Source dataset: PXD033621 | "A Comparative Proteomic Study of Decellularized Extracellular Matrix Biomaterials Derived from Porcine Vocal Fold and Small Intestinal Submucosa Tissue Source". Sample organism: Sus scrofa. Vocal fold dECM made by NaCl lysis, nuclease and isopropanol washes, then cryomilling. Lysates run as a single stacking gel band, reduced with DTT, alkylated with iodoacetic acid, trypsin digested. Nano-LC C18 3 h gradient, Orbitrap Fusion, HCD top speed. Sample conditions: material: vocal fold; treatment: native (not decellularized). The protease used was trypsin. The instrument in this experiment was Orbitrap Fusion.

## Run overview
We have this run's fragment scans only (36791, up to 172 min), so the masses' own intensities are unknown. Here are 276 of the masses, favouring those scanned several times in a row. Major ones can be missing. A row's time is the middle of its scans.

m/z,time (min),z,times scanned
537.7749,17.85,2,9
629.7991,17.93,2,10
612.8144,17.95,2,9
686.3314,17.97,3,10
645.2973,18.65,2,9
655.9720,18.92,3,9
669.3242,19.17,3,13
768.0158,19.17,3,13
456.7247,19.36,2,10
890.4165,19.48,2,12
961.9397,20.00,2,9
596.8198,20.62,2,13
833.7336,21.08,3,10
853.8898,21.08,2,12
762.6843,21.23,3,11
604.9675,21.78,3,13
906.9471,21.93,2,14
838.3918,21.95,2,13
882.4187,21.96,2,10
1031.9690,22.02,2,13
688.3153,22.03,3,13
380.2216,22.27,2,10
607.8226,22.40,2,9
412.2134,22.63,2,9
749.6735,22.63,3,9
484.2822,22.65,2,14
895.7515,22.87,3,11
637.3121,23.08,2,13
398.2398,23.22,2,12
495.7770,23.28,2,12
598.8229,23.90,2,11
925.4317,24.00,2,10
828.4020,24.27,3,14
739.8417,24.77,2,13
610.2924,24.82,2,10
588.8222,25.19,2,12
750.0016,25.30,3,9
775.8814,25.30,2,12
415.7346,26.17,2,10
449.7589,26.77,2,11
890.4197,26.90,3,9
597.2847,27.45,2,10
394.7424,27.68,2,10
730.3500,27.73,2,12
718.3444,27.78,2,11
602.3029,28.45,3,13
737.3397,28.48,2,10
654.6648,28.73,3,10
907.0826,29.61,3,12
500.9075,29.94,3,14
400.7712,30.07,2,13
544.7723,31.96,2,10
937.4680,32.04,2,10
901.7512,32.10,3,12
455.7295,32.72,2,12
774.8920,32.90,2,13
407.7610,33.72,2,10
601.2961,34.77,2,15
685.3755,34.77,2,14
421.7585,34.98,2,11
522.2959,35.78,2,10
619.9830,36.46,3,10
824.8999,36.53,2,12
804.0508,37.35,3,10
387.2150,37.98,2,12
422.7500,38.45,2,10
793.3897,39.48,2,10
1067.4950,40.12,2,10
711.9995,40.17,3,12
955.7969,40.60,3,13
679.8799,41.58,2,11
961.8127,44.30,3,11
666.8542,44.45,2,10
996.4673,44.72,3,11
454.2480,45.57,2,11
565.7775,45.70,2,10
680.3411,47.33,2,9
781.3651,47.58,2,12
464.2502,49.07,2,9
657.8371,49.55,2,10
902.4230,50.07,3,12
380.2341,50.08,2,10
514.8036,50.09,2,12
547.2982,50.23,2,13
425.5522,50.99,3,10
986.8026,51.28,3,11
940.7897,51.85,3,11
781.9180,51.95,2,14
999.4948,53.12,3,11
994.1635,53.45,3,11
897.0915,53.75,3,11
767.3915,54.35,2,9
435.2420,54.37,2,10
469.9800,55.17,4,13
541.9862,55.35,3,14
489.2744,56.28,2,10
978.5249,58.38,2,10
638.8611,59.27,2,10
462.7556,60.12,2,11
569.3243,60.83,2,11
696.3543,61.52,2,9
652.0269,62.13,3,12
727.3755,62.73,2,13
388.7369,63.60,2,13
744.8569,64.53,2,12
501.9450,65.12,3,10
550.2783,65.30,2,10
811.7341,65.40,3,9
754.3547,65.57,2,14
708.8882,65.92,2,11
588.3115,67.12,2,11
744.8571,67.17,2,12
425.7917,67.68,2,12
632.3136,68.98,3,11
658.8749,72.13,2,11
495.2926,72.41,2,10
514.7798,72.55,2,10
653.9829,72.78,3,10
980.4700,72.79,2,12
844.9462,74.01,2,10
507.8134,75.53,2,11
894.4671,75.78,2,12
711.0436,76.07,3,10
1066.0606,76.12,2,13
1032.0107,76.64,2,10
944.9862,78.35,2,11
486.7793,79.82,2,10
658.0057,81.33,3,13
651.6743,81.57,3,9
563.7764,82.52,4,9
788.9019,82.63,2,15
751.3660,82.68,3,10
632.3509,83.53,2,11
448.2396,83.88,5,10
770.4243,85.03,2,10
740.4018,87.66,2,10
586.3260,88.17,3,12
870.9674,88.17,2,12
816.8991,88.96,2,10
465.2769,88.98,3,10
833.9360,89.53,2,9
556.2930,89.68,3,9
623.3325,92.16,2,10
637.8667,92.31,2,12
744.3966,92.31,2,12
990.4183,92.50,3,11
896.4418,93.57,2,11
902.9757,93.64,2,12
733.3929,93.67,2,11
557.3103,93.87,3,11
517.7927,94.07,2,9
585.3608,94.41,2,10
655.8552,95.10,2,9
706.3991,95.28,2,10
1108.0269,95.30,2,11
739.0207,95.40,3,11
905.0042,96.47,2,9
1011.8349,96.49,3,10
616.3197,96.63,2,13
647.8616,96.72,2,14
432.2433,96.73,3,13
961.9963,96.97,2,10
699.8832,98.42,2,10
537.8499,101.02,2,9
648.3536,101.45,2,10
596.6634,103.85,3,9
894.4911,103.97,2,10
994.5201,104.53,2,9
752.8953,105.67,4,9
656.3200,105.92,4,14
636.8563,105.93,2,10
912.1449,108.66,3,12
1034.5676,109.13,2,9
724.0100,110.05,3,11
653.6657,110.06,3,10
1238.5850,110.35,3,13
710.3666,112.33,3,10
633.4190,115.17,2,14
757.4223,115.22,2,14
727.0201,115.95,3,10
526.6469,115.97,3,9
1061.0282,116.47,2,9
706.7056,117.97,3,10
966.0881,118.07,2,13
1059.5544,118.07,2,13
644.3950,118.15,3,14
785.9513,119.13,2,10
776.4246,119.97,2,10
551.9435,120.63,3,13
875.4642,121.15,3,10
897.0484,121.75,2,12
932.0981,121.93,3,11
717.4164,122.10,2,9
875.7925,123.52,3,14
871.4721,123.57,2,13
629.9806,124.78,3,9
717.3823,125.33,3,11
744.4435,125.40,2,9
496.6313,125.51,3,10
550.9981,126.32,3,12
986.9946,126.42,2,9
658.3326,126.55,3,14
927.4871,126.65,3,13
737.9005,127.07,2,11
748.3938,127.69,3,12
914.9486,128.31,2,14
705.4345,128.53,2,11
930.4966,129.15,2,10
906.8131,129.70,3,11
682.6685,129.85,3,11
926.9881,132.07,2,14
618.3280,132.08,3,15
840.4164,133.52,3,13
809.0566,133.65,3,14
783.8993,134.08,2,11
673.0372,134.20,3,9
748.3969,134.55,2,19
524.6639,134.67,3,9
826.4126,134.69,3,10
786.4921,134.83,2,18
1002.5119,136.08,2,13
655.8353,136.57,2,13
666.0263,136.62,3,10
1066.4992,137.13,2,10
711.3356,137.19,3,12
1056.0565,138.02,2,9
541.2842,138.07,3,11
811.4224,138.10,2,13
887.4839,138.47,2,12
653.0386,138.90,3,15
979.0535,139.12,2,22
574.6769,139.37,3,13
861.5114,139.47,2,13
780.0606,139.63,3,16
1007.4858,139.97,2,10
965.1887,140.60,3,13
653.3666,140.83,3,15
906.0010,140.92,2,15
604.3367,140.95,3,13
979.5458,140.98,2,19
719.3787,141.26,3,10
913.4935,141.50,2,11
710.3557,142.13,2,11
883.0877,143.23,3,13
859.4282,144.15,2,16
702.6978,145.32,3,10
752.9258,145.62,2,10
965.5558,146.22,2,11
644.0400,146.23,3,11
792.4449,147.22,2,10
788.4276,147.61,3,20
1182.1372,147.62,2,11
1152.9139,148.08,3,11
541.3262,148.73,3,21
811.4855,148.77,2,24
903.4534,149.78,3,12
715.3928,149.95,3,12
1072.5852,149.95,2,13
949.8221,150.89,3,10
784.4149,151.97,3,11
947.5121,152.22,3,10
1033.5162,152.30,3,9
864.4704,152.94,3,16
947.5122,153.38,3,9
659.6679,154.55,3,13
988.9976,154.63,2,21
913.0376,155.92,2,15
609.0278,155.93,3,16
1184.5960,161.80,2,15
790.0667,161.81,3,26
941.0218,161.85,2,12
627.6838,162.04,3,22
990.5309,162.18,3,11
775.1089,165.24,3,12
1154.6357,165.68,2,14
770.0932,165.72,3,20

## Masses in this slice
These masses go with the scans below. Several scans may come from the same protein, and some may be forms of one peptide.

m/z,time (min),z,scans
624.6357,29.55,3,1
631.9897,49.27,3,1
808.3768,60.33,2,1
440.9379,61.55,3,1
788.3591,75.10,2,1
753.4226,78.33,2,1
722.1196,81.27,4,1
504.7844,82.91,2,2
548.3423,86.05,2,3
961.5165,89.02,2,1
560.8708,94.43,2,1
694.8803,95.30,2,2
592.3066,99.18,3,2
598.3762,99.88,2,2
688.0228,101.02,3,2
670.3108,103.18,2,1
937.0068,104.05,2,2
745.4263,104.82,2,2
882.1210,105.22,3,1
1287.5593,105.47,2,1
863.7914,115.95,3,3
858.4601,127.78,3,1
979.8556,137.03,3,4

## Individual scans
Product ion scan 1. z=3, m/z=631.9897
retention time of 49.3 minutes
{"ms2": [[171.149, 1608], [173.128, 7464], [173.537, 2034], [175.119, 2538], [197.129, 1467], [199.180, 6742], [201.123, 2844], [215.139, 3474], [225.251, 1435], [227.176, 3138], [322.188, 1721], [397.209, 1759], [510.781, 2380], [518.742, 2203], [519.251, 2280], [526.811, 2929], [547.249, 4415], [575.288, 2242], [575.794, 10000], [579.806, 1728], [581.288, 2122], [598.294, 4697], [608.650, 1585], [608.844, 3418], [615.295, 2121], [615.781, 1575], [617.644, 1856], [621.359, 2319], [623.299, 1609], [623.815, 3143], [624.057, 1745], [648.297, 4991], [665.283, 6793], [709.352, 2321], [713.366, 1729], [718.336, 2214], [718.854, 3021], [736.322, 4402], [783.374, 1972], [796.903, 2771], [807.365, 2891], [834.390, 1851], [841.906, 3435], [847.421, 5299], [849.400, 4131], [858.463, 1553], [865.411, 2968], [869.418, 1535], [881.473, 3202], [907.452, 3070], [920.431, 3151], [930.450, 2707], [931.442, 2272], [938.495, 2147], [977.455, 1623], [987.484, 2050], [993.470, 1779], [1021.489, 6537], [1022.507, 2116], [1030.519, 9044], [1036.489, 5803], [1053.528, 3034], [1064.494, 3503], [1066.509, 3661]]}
Rank 1: SLTGVDYKPVSVTGAEDR
Assignment confidence: secure
Fragment assignments:
y10 1030.519
a2 173.128
y16^2 847.421
y6 648.297
y5 547.249
y13^2 718.854
b2 201.123
y15^2 796.903
y1 175.119
b7-H2O 718.336
y8 834.390
y11^2 579.806

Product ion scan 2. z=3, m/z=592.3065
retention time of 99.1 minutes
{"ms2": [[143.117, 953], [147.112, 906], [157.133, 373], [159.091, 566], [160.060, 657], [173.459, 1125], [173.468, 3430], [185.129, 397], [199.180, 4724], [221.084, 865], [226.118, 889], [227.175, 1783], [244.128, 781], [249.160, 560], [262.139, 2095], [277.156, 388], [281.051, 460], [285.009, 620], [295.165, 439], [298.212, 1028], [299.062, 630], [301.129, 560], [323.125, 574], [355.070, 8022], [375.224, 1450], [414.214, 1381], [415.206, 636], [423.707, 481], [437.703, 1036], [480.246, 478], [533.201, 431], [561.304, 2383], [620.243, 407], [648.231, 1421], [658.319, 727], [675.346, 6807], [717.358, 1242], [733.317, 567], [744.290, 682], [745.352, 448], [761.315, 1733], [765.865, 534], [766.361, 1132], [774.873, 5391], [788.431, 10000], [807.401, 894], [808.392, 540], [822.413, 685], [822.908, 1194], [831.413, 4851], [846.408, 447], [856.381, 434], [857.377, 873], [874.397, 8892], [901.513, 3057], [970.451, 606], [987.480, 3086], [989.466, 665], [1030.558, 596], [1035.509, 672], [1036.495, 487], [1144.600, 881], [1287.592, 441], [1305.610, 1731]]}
Rank 1: ILDKC[Carboxymethyl]NEIINWLDK
Assignment confidence: secure
Fragment assignments:
y6 788.431
b7 874.397
y5 675.346
y12^2 774.873
y13^2 831.413
a2 199.180
b8 987.480
y7 901.513
y4 561.304
y2 262.139
b2 227.175
y10 1305.610
y3 375.224
internal INW 414.214
y11^2 717.358
y13-NH3^2 822.908
y12-NH3^2 766.361
b7^2 437.703
y1 147.112
y9 1144.600
b7-NH3 857.377
y2-H2O 244.128
y5-NH3 658.319
y13-H2O^2 822.413
b8-NH3 970.451
y8 1030.558
imm W 159.091
internal NW 301.129
y12-H2O^2 765.865
b6 745.352
y10-H2O 1287.592
b7-H2O 856.381
internal KC[Carboxymethyl]NE 533.201

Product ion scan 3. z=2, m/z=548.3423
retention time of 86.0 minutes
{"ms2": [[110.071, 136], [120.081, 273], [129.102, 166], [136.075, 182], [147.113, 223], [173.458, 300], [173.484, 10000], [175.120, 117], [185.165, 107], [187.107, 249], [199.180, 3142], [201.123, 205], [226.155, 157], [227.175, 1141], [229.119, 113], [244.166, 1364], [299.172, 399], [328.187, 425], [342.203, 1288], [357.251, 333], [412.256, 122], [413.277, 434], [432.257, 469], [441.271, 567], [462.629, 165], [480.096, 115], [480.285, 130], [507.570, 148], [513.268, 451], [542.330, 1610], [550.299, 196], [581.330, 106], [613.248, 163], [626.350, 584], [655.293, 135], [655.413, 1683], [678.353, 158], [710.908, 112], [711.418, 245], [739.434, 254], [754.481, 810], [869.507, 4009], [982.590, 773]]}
Rank 1: ILDVLGQIPK
Assignment confidence: secure
Fragment assignments:
y8 869.507
a2 199.180
y6 655.413
y5 542.330
y2 244.166
b3 342.203
b2 227.175
y7 754.481
y9 982.590
b4 441.271
a4 413.277
internal LDV 328.187
internal LGQ 299.172
y3 357.251
b7 739.434
y1 147.113
internal LD-CO 201.123
y1-H2O 129.102
y2-H2O 226.155
internal LGQI 412.256
internal LD 229.119

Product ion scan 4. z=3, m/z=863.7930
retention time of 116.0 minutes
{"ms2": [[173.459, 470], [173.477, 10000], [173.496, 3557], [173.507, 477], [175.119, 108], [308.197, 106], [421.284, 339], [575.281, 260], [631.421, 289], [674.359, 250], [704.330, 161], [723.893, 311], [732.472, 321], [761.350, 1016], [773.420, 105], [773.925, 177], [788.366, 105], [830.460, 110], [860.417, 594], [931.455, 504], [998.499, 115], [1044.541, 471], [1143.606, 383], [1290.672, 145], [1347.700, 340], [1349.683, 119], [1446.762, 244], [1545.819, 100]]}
Rank 1: LPPLPITPGM[Oxidation]EGAGVVIAVGEGVEDR
Assignment confidence: secure
Fragment assignments:
y7 761.350
y8 860.417
y9 931.455
y10 1044.541
y11 1143.606
b14 1347.700
b4 421.284
b7 732.472
b6 631.421
y5 575.281
b15 1446.762
y6 704.330
b13 1290.672
y1 175.119
b3 308.197
b16 1545.819

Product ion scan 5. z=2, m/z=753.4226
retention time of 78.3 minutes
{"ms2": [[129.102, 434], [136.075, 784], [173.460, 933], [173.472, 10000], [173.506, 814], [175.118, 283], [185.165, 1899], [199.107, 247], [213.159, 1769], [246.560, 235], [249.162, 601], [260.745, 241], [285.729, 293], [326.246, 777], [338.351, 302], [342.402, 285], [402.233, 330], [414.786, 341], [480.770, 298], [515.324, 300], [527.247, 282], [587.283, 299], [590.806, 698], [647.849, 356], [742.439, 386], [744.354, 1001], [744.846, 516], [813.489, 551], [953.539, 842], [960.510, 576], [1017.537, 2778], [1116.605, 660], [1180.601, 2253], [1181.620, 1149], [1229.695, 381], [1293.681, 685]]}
Rank 1: VIIYGM[Oxidation]ANLLTGPK
Assignment confidence: secure
Fragment assignments:
y10 1017.537
y11 1180.601
a2 185.165
b2 213.159
y10-CH4SO 953.539
imm Y 136.075
b3 326.246
y11^2 590.806
y12 1293.681
y11-CH4SO 1116.605
y9 960.510
y8 813.489
y1-H2O 129.102
y7 742.439
y4 402.233
y5 515.324
y9^2 480.770

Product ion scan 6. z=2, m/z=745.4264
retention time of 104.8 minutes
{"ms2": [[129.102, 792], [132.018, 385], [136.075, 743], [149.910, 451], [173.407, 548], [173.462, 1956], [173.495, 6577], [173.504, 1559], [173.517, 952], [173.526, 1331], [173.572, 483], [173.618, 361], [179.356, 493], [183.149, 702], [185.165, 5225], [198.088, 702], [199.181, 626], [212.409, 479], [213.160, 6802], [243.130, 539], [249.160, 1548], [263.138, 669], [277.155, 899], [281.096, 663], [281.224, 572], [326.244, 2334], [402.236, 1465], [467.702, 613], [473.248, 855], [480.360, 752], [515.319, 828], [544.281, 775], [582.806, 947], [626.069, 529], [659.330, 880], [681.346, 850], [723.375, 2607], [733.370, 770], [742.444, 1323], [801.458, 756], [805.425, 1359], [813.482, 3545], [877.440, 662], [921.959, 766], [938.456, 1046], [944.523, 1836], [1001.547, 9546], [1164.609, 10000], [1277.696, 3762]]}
Relative to scan 5, the neutral mass is about 15.99 Da lighter. Shared peaks include scan 5's b2, b3, y4, y5, y7 and y8. Moved by the same mass, divided by the ion's charge: scan 5's y9 to 944.523, y10 to 1001.547, y11 to 1164.609, y11^2 to 582.806, y12 to 1277.696.
Rank 1: VIIYGMANLLTGPK
Assignment confidence: secure
Fragment assignments:
y11 1164.609
y10 1001.547
b2 213.160
a2 185.165
y12 1277.696
y8 813.482
b3 326.244
y9 944.523
internal IY-CO 249.160
y4 402.236
y7 742.444
y11^2 582.806
internal IY 277.155
y5 515.319
y1-H2O 129.102
imm Y 136.075

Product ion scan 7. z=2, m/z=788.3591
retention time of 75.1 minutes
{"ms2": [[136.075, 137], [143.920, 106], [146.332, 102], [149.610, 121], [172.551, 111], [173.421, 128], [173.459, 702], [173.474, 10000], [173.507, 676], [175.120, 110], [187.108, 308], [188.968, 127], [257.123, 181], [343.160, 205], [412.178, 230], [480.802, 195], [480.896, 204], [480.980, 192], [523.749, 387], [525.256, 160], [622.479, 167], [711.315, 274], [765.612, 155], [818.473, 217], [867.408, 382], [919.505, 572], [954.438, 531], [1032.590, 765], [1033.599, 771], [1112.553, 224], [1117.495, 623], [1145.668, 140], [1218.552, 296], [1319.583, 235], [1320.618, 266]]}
Rank 1: AGQTTYSGVIDC[Carboxymethyl]FR
Assignment confidence: probable
Fragment assignments:
y9 1117.495
y8 954.438
y7 867.408
y10 1218.552
y5 711.315
y11 1319.583
b3 257.123
imm Y 136.075
y1 175.120

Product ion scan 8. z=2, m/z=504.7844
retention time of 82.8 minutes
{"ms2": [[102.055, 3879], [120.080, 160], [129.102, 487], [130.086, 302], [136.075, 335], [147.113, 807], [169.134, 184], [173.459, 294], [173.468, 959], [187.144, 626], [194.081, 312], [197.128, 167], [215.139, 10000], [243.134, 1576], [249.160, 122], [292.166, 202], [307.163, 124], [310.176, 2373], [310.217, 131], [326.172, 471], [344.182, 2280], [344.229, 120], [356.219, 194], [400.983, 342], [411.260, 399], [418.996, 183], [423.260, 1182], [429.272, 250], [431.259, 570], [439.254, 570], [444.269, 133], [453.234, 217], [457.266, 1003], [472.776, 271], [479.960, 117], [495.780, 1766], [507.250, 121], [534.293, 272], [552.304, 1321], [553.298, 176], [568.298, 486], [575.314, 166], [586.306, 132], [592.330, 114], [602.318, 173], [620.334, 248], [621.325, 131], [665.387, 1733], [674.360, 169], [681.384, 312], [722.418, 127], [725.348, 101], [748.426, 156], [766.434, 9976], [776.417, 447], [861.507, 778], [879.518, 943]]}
Rank 1: not identified

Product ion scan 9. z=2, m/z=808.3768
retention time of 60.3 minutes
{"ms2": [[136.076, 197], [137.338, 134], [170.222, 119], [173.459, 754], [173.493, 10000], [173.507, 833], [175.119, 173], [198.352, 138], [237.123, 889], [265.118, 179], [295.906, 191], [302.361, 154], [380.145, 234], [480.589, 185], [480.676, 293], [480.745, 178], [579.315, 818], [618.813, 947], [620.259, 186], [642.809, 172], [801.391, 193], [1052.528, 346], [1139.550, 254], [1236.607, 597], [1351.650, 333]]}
Rank 1: TYDPSGDSTLPTFSK
Assignment confidence: probable
Fragment assignments:
y12^2 618.813
a2 237.123
y5 579.315
y12 1236.607
y10 1052.528
y13 1351.650
y11 1139.550
b3 380.145
imm Y 136.076
b2 265.118

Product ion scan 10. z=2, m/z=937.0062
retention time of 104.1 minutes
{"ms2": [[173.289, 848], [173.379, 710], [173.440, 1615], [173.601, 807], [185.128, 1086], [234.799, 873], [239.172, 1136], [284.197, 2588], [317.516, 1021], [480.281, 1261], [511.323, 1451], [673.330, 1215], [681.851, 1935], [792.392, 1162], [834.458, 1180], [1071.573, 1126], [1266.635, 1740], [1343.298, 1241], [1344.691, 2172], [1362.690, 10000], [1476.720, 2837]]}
Rank 1: LAVLNPESNTAGLDIFAK
Assignment confidence: probable
Fragment assignments:
y13 1362.690
y14 1476.720
b3 284.197
y13-H2O 1344.691
y13^2 681.851
b5 511.323
y13-NH3^2 673.330
y8 834.458
b2 185.128

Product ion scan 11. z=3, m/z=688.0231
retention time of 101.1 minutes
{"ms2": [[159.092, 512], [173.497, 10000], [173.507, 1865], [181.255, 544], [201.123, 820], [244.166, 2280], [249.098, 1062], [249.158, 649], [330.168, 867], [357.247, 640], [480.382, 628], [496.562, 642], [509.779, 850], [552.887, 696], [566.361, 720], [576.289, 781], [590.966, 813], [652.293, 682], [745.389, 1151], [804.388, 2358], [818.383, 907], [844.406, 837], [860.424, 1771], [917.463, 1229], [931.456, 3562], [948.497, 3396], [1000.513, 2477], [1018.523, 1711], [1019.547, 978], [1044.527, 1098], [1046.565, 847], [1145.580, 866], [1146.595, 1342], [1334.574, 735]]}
Rank 1: KFLDGNELTLADC[Carboxymethyl]NLLPK
Assignment confidence: probable
Fragment assignments:
y8 931.456
b9-H2O 1000.513
b7 804.388
y2 244.166
y7 860.424
b9 1018.523
b8 917.463
y6 745.389
y9 1044.527
y10 1145.580
b15-H2O^2 844.406
y3 357.247

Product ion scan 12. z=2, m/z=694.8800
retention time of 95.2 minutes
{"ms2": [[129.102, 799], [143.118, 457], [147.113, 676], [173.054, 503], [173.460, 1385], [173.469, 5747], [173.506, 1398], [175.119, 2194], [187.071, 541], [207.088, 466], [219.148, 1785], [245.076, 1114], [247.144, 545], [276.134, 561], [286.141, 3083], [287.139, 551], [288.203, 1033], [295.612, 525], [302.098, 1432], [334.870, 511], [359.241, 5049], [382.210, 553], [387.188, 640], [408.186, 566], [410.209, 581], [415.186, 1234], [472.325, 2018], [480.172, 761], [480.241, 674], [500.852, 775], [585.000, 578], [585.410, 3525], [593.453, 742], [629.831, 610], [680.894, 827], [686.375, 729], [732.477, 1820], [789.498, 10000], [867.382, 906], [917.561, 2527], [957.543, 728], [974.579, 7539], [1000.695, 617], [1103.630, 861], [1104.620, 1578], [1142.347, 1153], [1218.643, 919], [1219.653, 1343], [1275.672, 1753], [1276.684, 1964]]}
Rank 1: IGDEGQGFLIALR
Assignment confidence: secure
Fragment assignments:
y7 789.498
y9 974.579
y3 359.241
y5 585.410
b3 286.141
y8 917.561
y1 175.119
y4 472.325
y12 iso1 1276.684
y6 732.477
y12 1275.672
internal GDE 302.098
y11 iso1 1219.653
b4 415.186
internal DE 245.076
y2 288.203
y11 1218.643
y10 1103.630
parent-NH3^2 686.375
y9-NH3 957.543
a4 387.188
y12-NH3^2 629.831
internal EG 187.071
internal GD 173.054
a2 143.118

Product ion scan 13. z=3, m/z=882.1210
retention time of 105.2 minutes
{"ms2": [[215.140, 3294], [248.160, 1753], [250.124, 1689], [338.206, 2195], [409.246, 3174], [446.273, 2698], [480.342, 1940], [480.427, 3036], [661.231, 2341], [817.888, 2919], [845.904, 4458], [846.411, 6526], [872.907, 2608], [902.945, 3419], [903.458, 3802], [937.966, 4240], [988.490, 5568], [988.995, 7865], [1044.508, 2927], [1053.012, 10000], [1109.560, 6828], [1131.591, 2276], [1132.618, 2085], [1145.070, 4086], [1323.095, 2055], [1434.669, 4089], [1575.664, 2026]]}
Rank 1: ELLALETALGGQC[Carboxymethyl]LDRQDVAEITK
Assignment confidence: probable
Fragment assignments:
y19^2 1053.012
y18^2 iso1 988.995
y20^2 1109.560
y15^2 iso1 846.411
y18^2 988.490
y15^2 845.904
y17^2 937.966
y21^2 1145.070
a2 215.140
b4-H2O 409.246
b3-H2O 338.206
y2 248.160

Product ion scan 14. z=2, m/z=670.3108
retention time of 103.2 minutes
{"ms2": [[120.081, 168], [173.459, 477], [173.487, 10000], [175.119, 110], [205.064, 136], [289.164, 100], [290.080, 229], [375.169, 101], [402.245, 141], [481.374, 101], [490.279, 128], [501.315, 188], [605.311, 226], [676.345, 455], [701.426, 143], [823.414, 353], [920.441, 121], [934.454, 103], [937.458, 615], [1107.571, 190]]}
Rank 1: AC[Carboxymethyl]GLNFADLMAR
Assignment confidence: secure
Fragment assignments:
y8 937.458
y6 676.345
y7 823.414
b3 290.080
y5 605.311
y10 1107.571
imm F 120.081
a2 205.064
y4 490.279
y8-NH3 920.441
y1 175.119

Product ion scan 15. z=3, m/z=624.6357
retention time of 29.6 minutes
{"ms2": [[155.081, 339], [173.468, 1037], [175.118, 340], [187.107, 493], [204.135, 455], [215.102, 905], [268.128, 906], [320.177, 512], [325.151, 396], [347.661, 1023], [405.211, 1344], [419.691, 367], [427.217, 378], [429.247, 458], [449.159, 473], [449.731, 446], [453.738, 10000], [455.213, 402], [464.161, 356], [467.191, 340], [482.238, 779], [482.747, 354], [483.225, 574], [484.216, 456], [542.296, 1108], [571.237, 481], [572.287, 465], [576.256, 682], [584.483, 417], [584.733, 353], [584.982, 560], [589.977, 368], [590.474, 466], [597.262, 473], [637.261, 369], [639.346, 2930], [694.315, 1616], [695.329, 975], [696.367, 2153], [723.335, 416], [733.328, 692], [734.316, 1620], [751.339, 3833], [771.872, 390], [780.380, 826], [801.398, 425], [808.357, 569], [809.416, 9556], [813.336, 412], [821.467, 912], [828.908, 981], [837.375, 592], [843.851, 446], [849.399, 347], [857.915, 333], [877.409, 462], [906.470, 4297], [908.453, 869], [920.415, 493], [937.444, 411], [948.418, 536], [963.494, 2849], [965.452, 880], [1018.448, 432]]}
Rank 1: VGPP[Oxidation]GSNGNP[Oxidation]GPP[Oxidation]GPPGPSGK
Assignment confidence: outside chance
Fragment assignments:
y10^2 453.738
y9 809.416
y10 906.470
y7 639.346
y11 963.494
y8 696.367
y9^2 405.211
y6 542.296
internal GPP[Oxidation] 268.128
b11-H2O 948.418
y7^2 320.177
y2-NH3 187.107
y2 204.135
internal GPP[Oxidation]G 325.151
y19-H2O^2 849.399
internal GP 155.081

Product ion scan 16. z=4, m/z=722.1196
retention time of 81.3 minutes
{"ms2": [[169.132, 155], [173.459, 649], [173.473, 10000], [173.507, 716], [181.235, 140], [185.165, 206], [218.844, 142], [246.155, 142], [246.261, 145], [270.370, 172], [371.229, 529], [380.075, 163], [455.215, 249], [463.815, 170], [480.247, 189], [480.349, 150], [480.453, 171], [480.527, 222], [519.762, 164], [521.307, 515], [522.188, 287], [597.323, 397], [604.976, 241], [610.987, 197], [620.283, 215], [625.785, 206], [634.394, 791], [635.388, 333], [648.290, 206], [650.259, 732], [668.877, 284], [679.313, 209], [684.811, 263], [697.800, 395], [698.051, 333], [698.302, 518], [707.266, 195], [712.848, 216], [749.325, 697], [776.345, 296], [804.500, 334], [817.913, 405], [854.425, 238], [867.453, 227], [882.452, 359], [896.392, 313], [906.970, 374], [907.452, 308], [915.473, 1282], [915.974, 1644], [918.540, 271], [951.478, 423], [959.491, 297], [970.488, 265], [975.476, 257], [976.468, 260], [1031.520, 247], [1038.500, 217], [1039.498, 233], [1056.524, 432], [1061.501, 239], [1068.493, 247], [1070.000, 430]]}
Rank 1: KIEPELDGSSPVTSHDSSTNGLINFIK
Assignment confidence: probable
Fragment assignments:
y17^2 iso1 915.974
y17^2 915.473
y5 634.394
b3 371.229
y4 521.307
b10 1056.524
b21^2 1070.000
b9-H2O 951.478
b5 597.323
y17-NH3^2 906.970
b8 882.452
y7 804.500
y8 918.540
internal PELD 455.215
b10-NH3 1039.498
b10-H2O 1038.500
b10-H2O^2 519.762

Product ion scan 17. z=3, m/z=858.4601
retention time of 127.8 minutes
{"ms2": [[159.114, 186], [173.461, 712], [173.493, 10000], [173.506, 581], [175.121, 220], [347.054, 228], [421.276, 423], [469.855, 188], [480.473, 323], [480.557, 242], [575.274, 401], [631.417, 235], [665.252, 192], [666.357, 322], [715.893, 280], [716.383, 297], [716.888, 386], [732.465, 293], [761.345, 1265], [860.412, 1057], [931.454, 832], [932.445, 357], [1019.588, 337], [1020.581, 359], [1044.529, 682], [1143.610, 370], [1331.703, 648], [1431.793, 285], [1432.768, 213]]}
Relative to scan 4, this peptide measures about 16.00 Da lighter. Recurring here: that scan's b7, y1, y5, y7, y8, y9, y10 and y11. Shifted by that mass: that scan's b14 to 1331.703.
Rank 1: LPPLPITPGMEGAGVVIAVGEGVEDR
Assignment confidence: probable
Fragment assignments:
y7 761.345
y8 860.412
y9 931.454
y10 1044.529
b14 1331.703
b4 421.276
y5 575.274
y11 1143.610
b7 732.465
b6 631.417
y1 175.121

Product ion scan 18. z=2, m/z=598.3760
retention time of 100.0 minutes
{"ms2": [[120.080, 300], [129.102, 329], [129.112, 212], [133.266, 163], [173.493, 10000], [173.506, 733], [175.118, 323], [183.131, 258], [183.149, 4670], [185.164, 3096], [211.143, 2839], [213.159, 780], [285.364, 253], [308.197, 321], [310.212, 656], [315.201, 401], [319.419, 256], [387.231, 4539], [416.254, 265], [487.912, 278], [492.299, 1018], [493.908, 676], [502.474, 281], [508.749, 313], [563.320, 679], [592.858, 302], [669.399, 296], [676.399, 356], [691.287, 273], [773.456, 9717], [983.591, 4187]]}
Rank 1: VLPLPIFTPAK
Assignment confidence: secure
Fragment assignments:
y7 773.456
internal LP-CO 183.149
y7^2 387.231
y9 983.591
a2 185.164
internal LP 211.143
y9^2 492.299
b2 213.159
y5 563.320
b3 310.212
y3 315.201
y6 676.399
y1-H2O 129.102
internal PLP 308.197
imm F 120.080
internal PLPIFT 669.399
y4 416.254

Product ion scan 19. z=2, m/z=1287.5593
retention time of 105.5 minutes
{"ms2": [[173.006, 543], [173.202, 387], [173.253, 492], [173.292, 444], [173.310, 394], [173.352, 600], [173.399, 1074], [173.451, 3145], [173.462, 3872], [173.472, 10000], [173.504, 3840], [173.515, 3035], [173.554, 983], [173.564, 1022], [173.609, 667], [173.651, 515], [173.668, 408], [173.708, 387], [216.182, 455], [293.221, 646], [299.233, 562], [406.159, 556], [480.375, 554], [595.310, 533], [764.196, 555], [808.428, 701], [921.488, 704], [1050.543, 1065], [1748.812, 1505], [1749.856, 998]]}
Rank 1: EEFASTC[Carboxymethyl]PDDEEIELAYEQVAK
Assignment confidence: uncertain
Fragment assignments:
y15 1748.812
y9 1050.543
b3 406.159

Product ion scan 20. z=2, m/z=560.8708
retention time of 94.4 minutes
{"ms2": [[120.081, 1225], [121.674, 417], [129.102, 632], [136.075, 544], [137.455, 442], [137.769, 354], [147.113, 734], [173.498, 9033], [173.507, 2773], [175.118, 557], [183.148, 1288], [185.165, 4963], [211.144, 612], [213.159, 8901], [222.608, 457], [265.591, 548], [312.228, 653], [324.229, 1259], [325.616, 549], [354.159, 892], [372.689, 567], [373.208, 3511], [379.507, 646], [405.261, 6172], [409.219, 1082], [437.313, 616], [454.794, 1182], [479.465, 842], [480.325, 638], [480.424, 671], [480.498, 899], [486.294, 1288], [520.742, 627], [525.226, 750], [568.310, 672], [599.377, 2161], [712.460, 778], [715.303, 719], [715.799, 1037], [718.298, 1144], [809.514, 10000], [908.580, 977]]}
Rank 1: VLVPILLPEK
Assignment confidence: secure
Fragment assignments:
y7 809.514
b2 213.159
y7^2 405.261
a2 185.165
y3 373.208
y5 599.377
internal PI-CO 183.148
y4 486.294
internal PIL 324.229
y8^2 454.794
y8 908.580
y6 712.460
y1 147.113
b3 312.228
y1-H2O 129.102
internal PILL 437.313
internal PI 211.144

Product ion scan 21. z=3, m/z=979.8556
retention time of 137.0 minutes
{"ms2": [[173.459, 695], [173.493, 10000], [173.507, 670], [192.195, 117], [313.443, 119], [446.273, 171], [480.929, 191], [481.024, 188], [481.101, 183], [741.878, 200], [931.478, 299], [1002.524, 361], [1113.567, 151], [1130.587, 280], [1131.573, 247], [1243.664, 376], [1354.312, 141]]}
Rank 1: KLEEQLQGGQIEEVILQAENELSLAR
Assignment confidence: uncertain
Fragment assignments:
y11 1243.664
y9 1002.524
y8 931.478
y10 1130.587
b13^2 741.878
y4 446.273
y10-NH3 1113.567

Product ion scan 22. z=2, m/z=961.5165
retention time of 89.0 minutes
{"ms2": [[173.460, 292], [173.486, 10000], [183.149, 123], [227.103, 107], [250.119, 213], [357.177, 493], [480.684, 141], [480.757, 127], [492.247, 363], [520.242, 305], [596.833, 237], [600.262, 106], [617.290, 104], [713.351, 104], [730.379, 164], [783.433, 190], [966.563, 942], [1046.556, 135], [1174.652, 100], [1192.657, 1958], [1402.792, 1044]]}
Rank 1: LENYPIPEPGPNEVLLK
Assignment confidence: probable
Fragment assignments:
y11 1192.657
y13 1402.792
y9 966.563
b3 357.177
a4 492.247
b4 520.242
y11^2 596.833
y14^2 783.433
b6 730.379
b5-NH3 600.262
b5 617.290
b6-NH3 713.351
y11-H2O 1174.652

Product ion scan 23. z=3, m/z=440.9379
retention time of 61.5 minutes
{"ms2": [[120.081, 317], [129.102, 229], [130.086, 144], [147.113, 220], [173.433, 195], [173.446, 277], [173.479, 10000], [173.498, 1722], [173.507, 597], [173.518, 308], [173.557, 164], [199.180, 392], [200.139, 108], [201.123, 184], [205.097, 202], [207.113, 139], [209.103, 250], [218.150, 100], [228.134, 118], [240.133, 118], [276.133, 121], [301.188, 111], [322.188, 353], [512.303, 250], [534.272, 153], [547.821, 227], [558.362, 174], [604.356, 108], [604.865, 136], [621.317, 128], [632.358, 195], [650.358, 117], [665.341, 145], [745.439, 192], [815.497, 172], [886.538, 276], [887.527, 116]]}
Rank 1: LIAHAGSLLNLAK
Assignment confidence: probable
Fragment assignments:
a2 199.180
y9 886.538
y10^2 512.303
y1-H2O 129.102
y11^2 547.821
y1 147.113
b7-H2O 632.358
b8-H2O 745.439
y2-NH3 201.123
y5 558.362
y8 815.497
y1-NH3 130.086
b7 650.358
y12^2 604.356
y2-H2O 200.139
y2 218.150

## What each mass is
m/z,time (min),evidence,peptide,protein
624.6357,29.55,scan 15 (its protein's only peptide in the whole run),VGPP[Oxidation]GSNGNP[Oxidation]GPP[Oxidation]GPPGPSGK (only a guess),"COL2A1, if the peptide is right (rests on one peptide)"
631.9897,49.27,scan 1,SLTGVDYKPVSVTGAEDR,EPRS1
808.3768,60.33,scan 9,TYDPSGDSTLPTFSK,NOP58
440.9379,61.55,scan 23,LIAHAGSLLNLAK,NOP58
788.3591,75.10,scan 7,AGQTTYSGVIDC[Carboxymethyl]FR,SLC25A12
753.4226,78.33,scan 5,VIIYGM[Oxidation]ANLLTGPK,VAT1
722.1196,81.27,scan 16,KIEPELDGSSPVTSHDSSTNGLINFIK,GPI
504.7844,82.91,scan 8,unknown,-
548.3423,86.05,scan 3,ILDVLGQIPK,NADH dehydrogenase [ubiquinone] 1 alpha subcomplex subunit 5 (A0A8D0XSP9)
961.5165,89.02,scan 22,LENYPIPEPGPNEVLLK,Sorbitol dehydrogenase (A0A480ZCT1)
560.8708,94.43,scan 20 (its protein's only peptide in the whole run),VLVPILLPEK,MPDU1 (rests on one peptide)
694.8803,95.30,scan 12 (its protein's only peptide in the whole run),IGDEGQGFLIALR,ACAD8 (rests on one peptide)
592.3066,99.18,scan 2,ILDKC[Carboxymethyl]NEIINWLDK,Heat shock cognate 71 kDa protein isoform X1 (A0A480ECX1)
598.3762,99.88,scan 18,VLPLPIFTPAK,Telethonin (A0A8D0Q1X4)
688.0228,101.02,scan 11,KFLDGNELTLADC[Carboxymethyl]NLLPK,CLIC1
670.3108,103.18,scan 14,AC[Carboxymethyl]GLNFADLMAR,VAT1
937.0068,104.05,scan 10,LAVLNPESNTAGLDIFAK,a variant or close relative of CLIC1
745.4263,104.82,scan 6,VIIYGMANLLTGPK,VAT1
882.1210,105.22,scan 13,ELLALETALGGQC[Carboxymethyl]LDRQDVAEITK,Telethonin (A0A8D0Q1X4)
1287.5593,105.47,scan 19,EEFASTC[Carboxymethyl]PDDEEIELAYEQVAK (uncertain),"CLIC1, if the peptide is right"
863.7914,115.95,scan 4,LPPLPITPGM[Oxidation]EGAGVVIAVGEGVEDR,VAT1
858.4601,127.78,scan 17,LPPLPITPGMEGAGVVIAVGEGVEDR,VAT1
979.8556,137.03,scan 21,KLEEQLQGGQIEEVILQAENELSLAR (uncertain),"NADH dehydrogenase [ubiquinone] 1 alpha subcomplex subunit 5 (A0A8D0XSP9), if the peptide is right"

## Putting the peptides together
- Scans 4, 5, 6, 14 and 17: 3 peptides of Synaptic vesicle membrane protein VAT-1 homolog (VAT1, A0A8D0YLH0). These scans cover residues 92-103, 110-135 and 289-302 of its 400 residues.
- Scans 9 and 23: 2 peptides of Nucleolar protein 58 (NOP58, A0A8D0PVA7). These scans cover residues 298-310 and 427-441 of its 547 residues.
- Scans 10 and 11: 2 peptides of Chloride intracellular channel protein (CLIC1, A0A8D2BPX7) or of its close relatives. Scan 19 may belong here too.
- Scans 13 and 18: 2 peptides of Telethonin (A0A8D0Q1X4). These scans cover residues 183-193 and 210-233 of its 262 residues.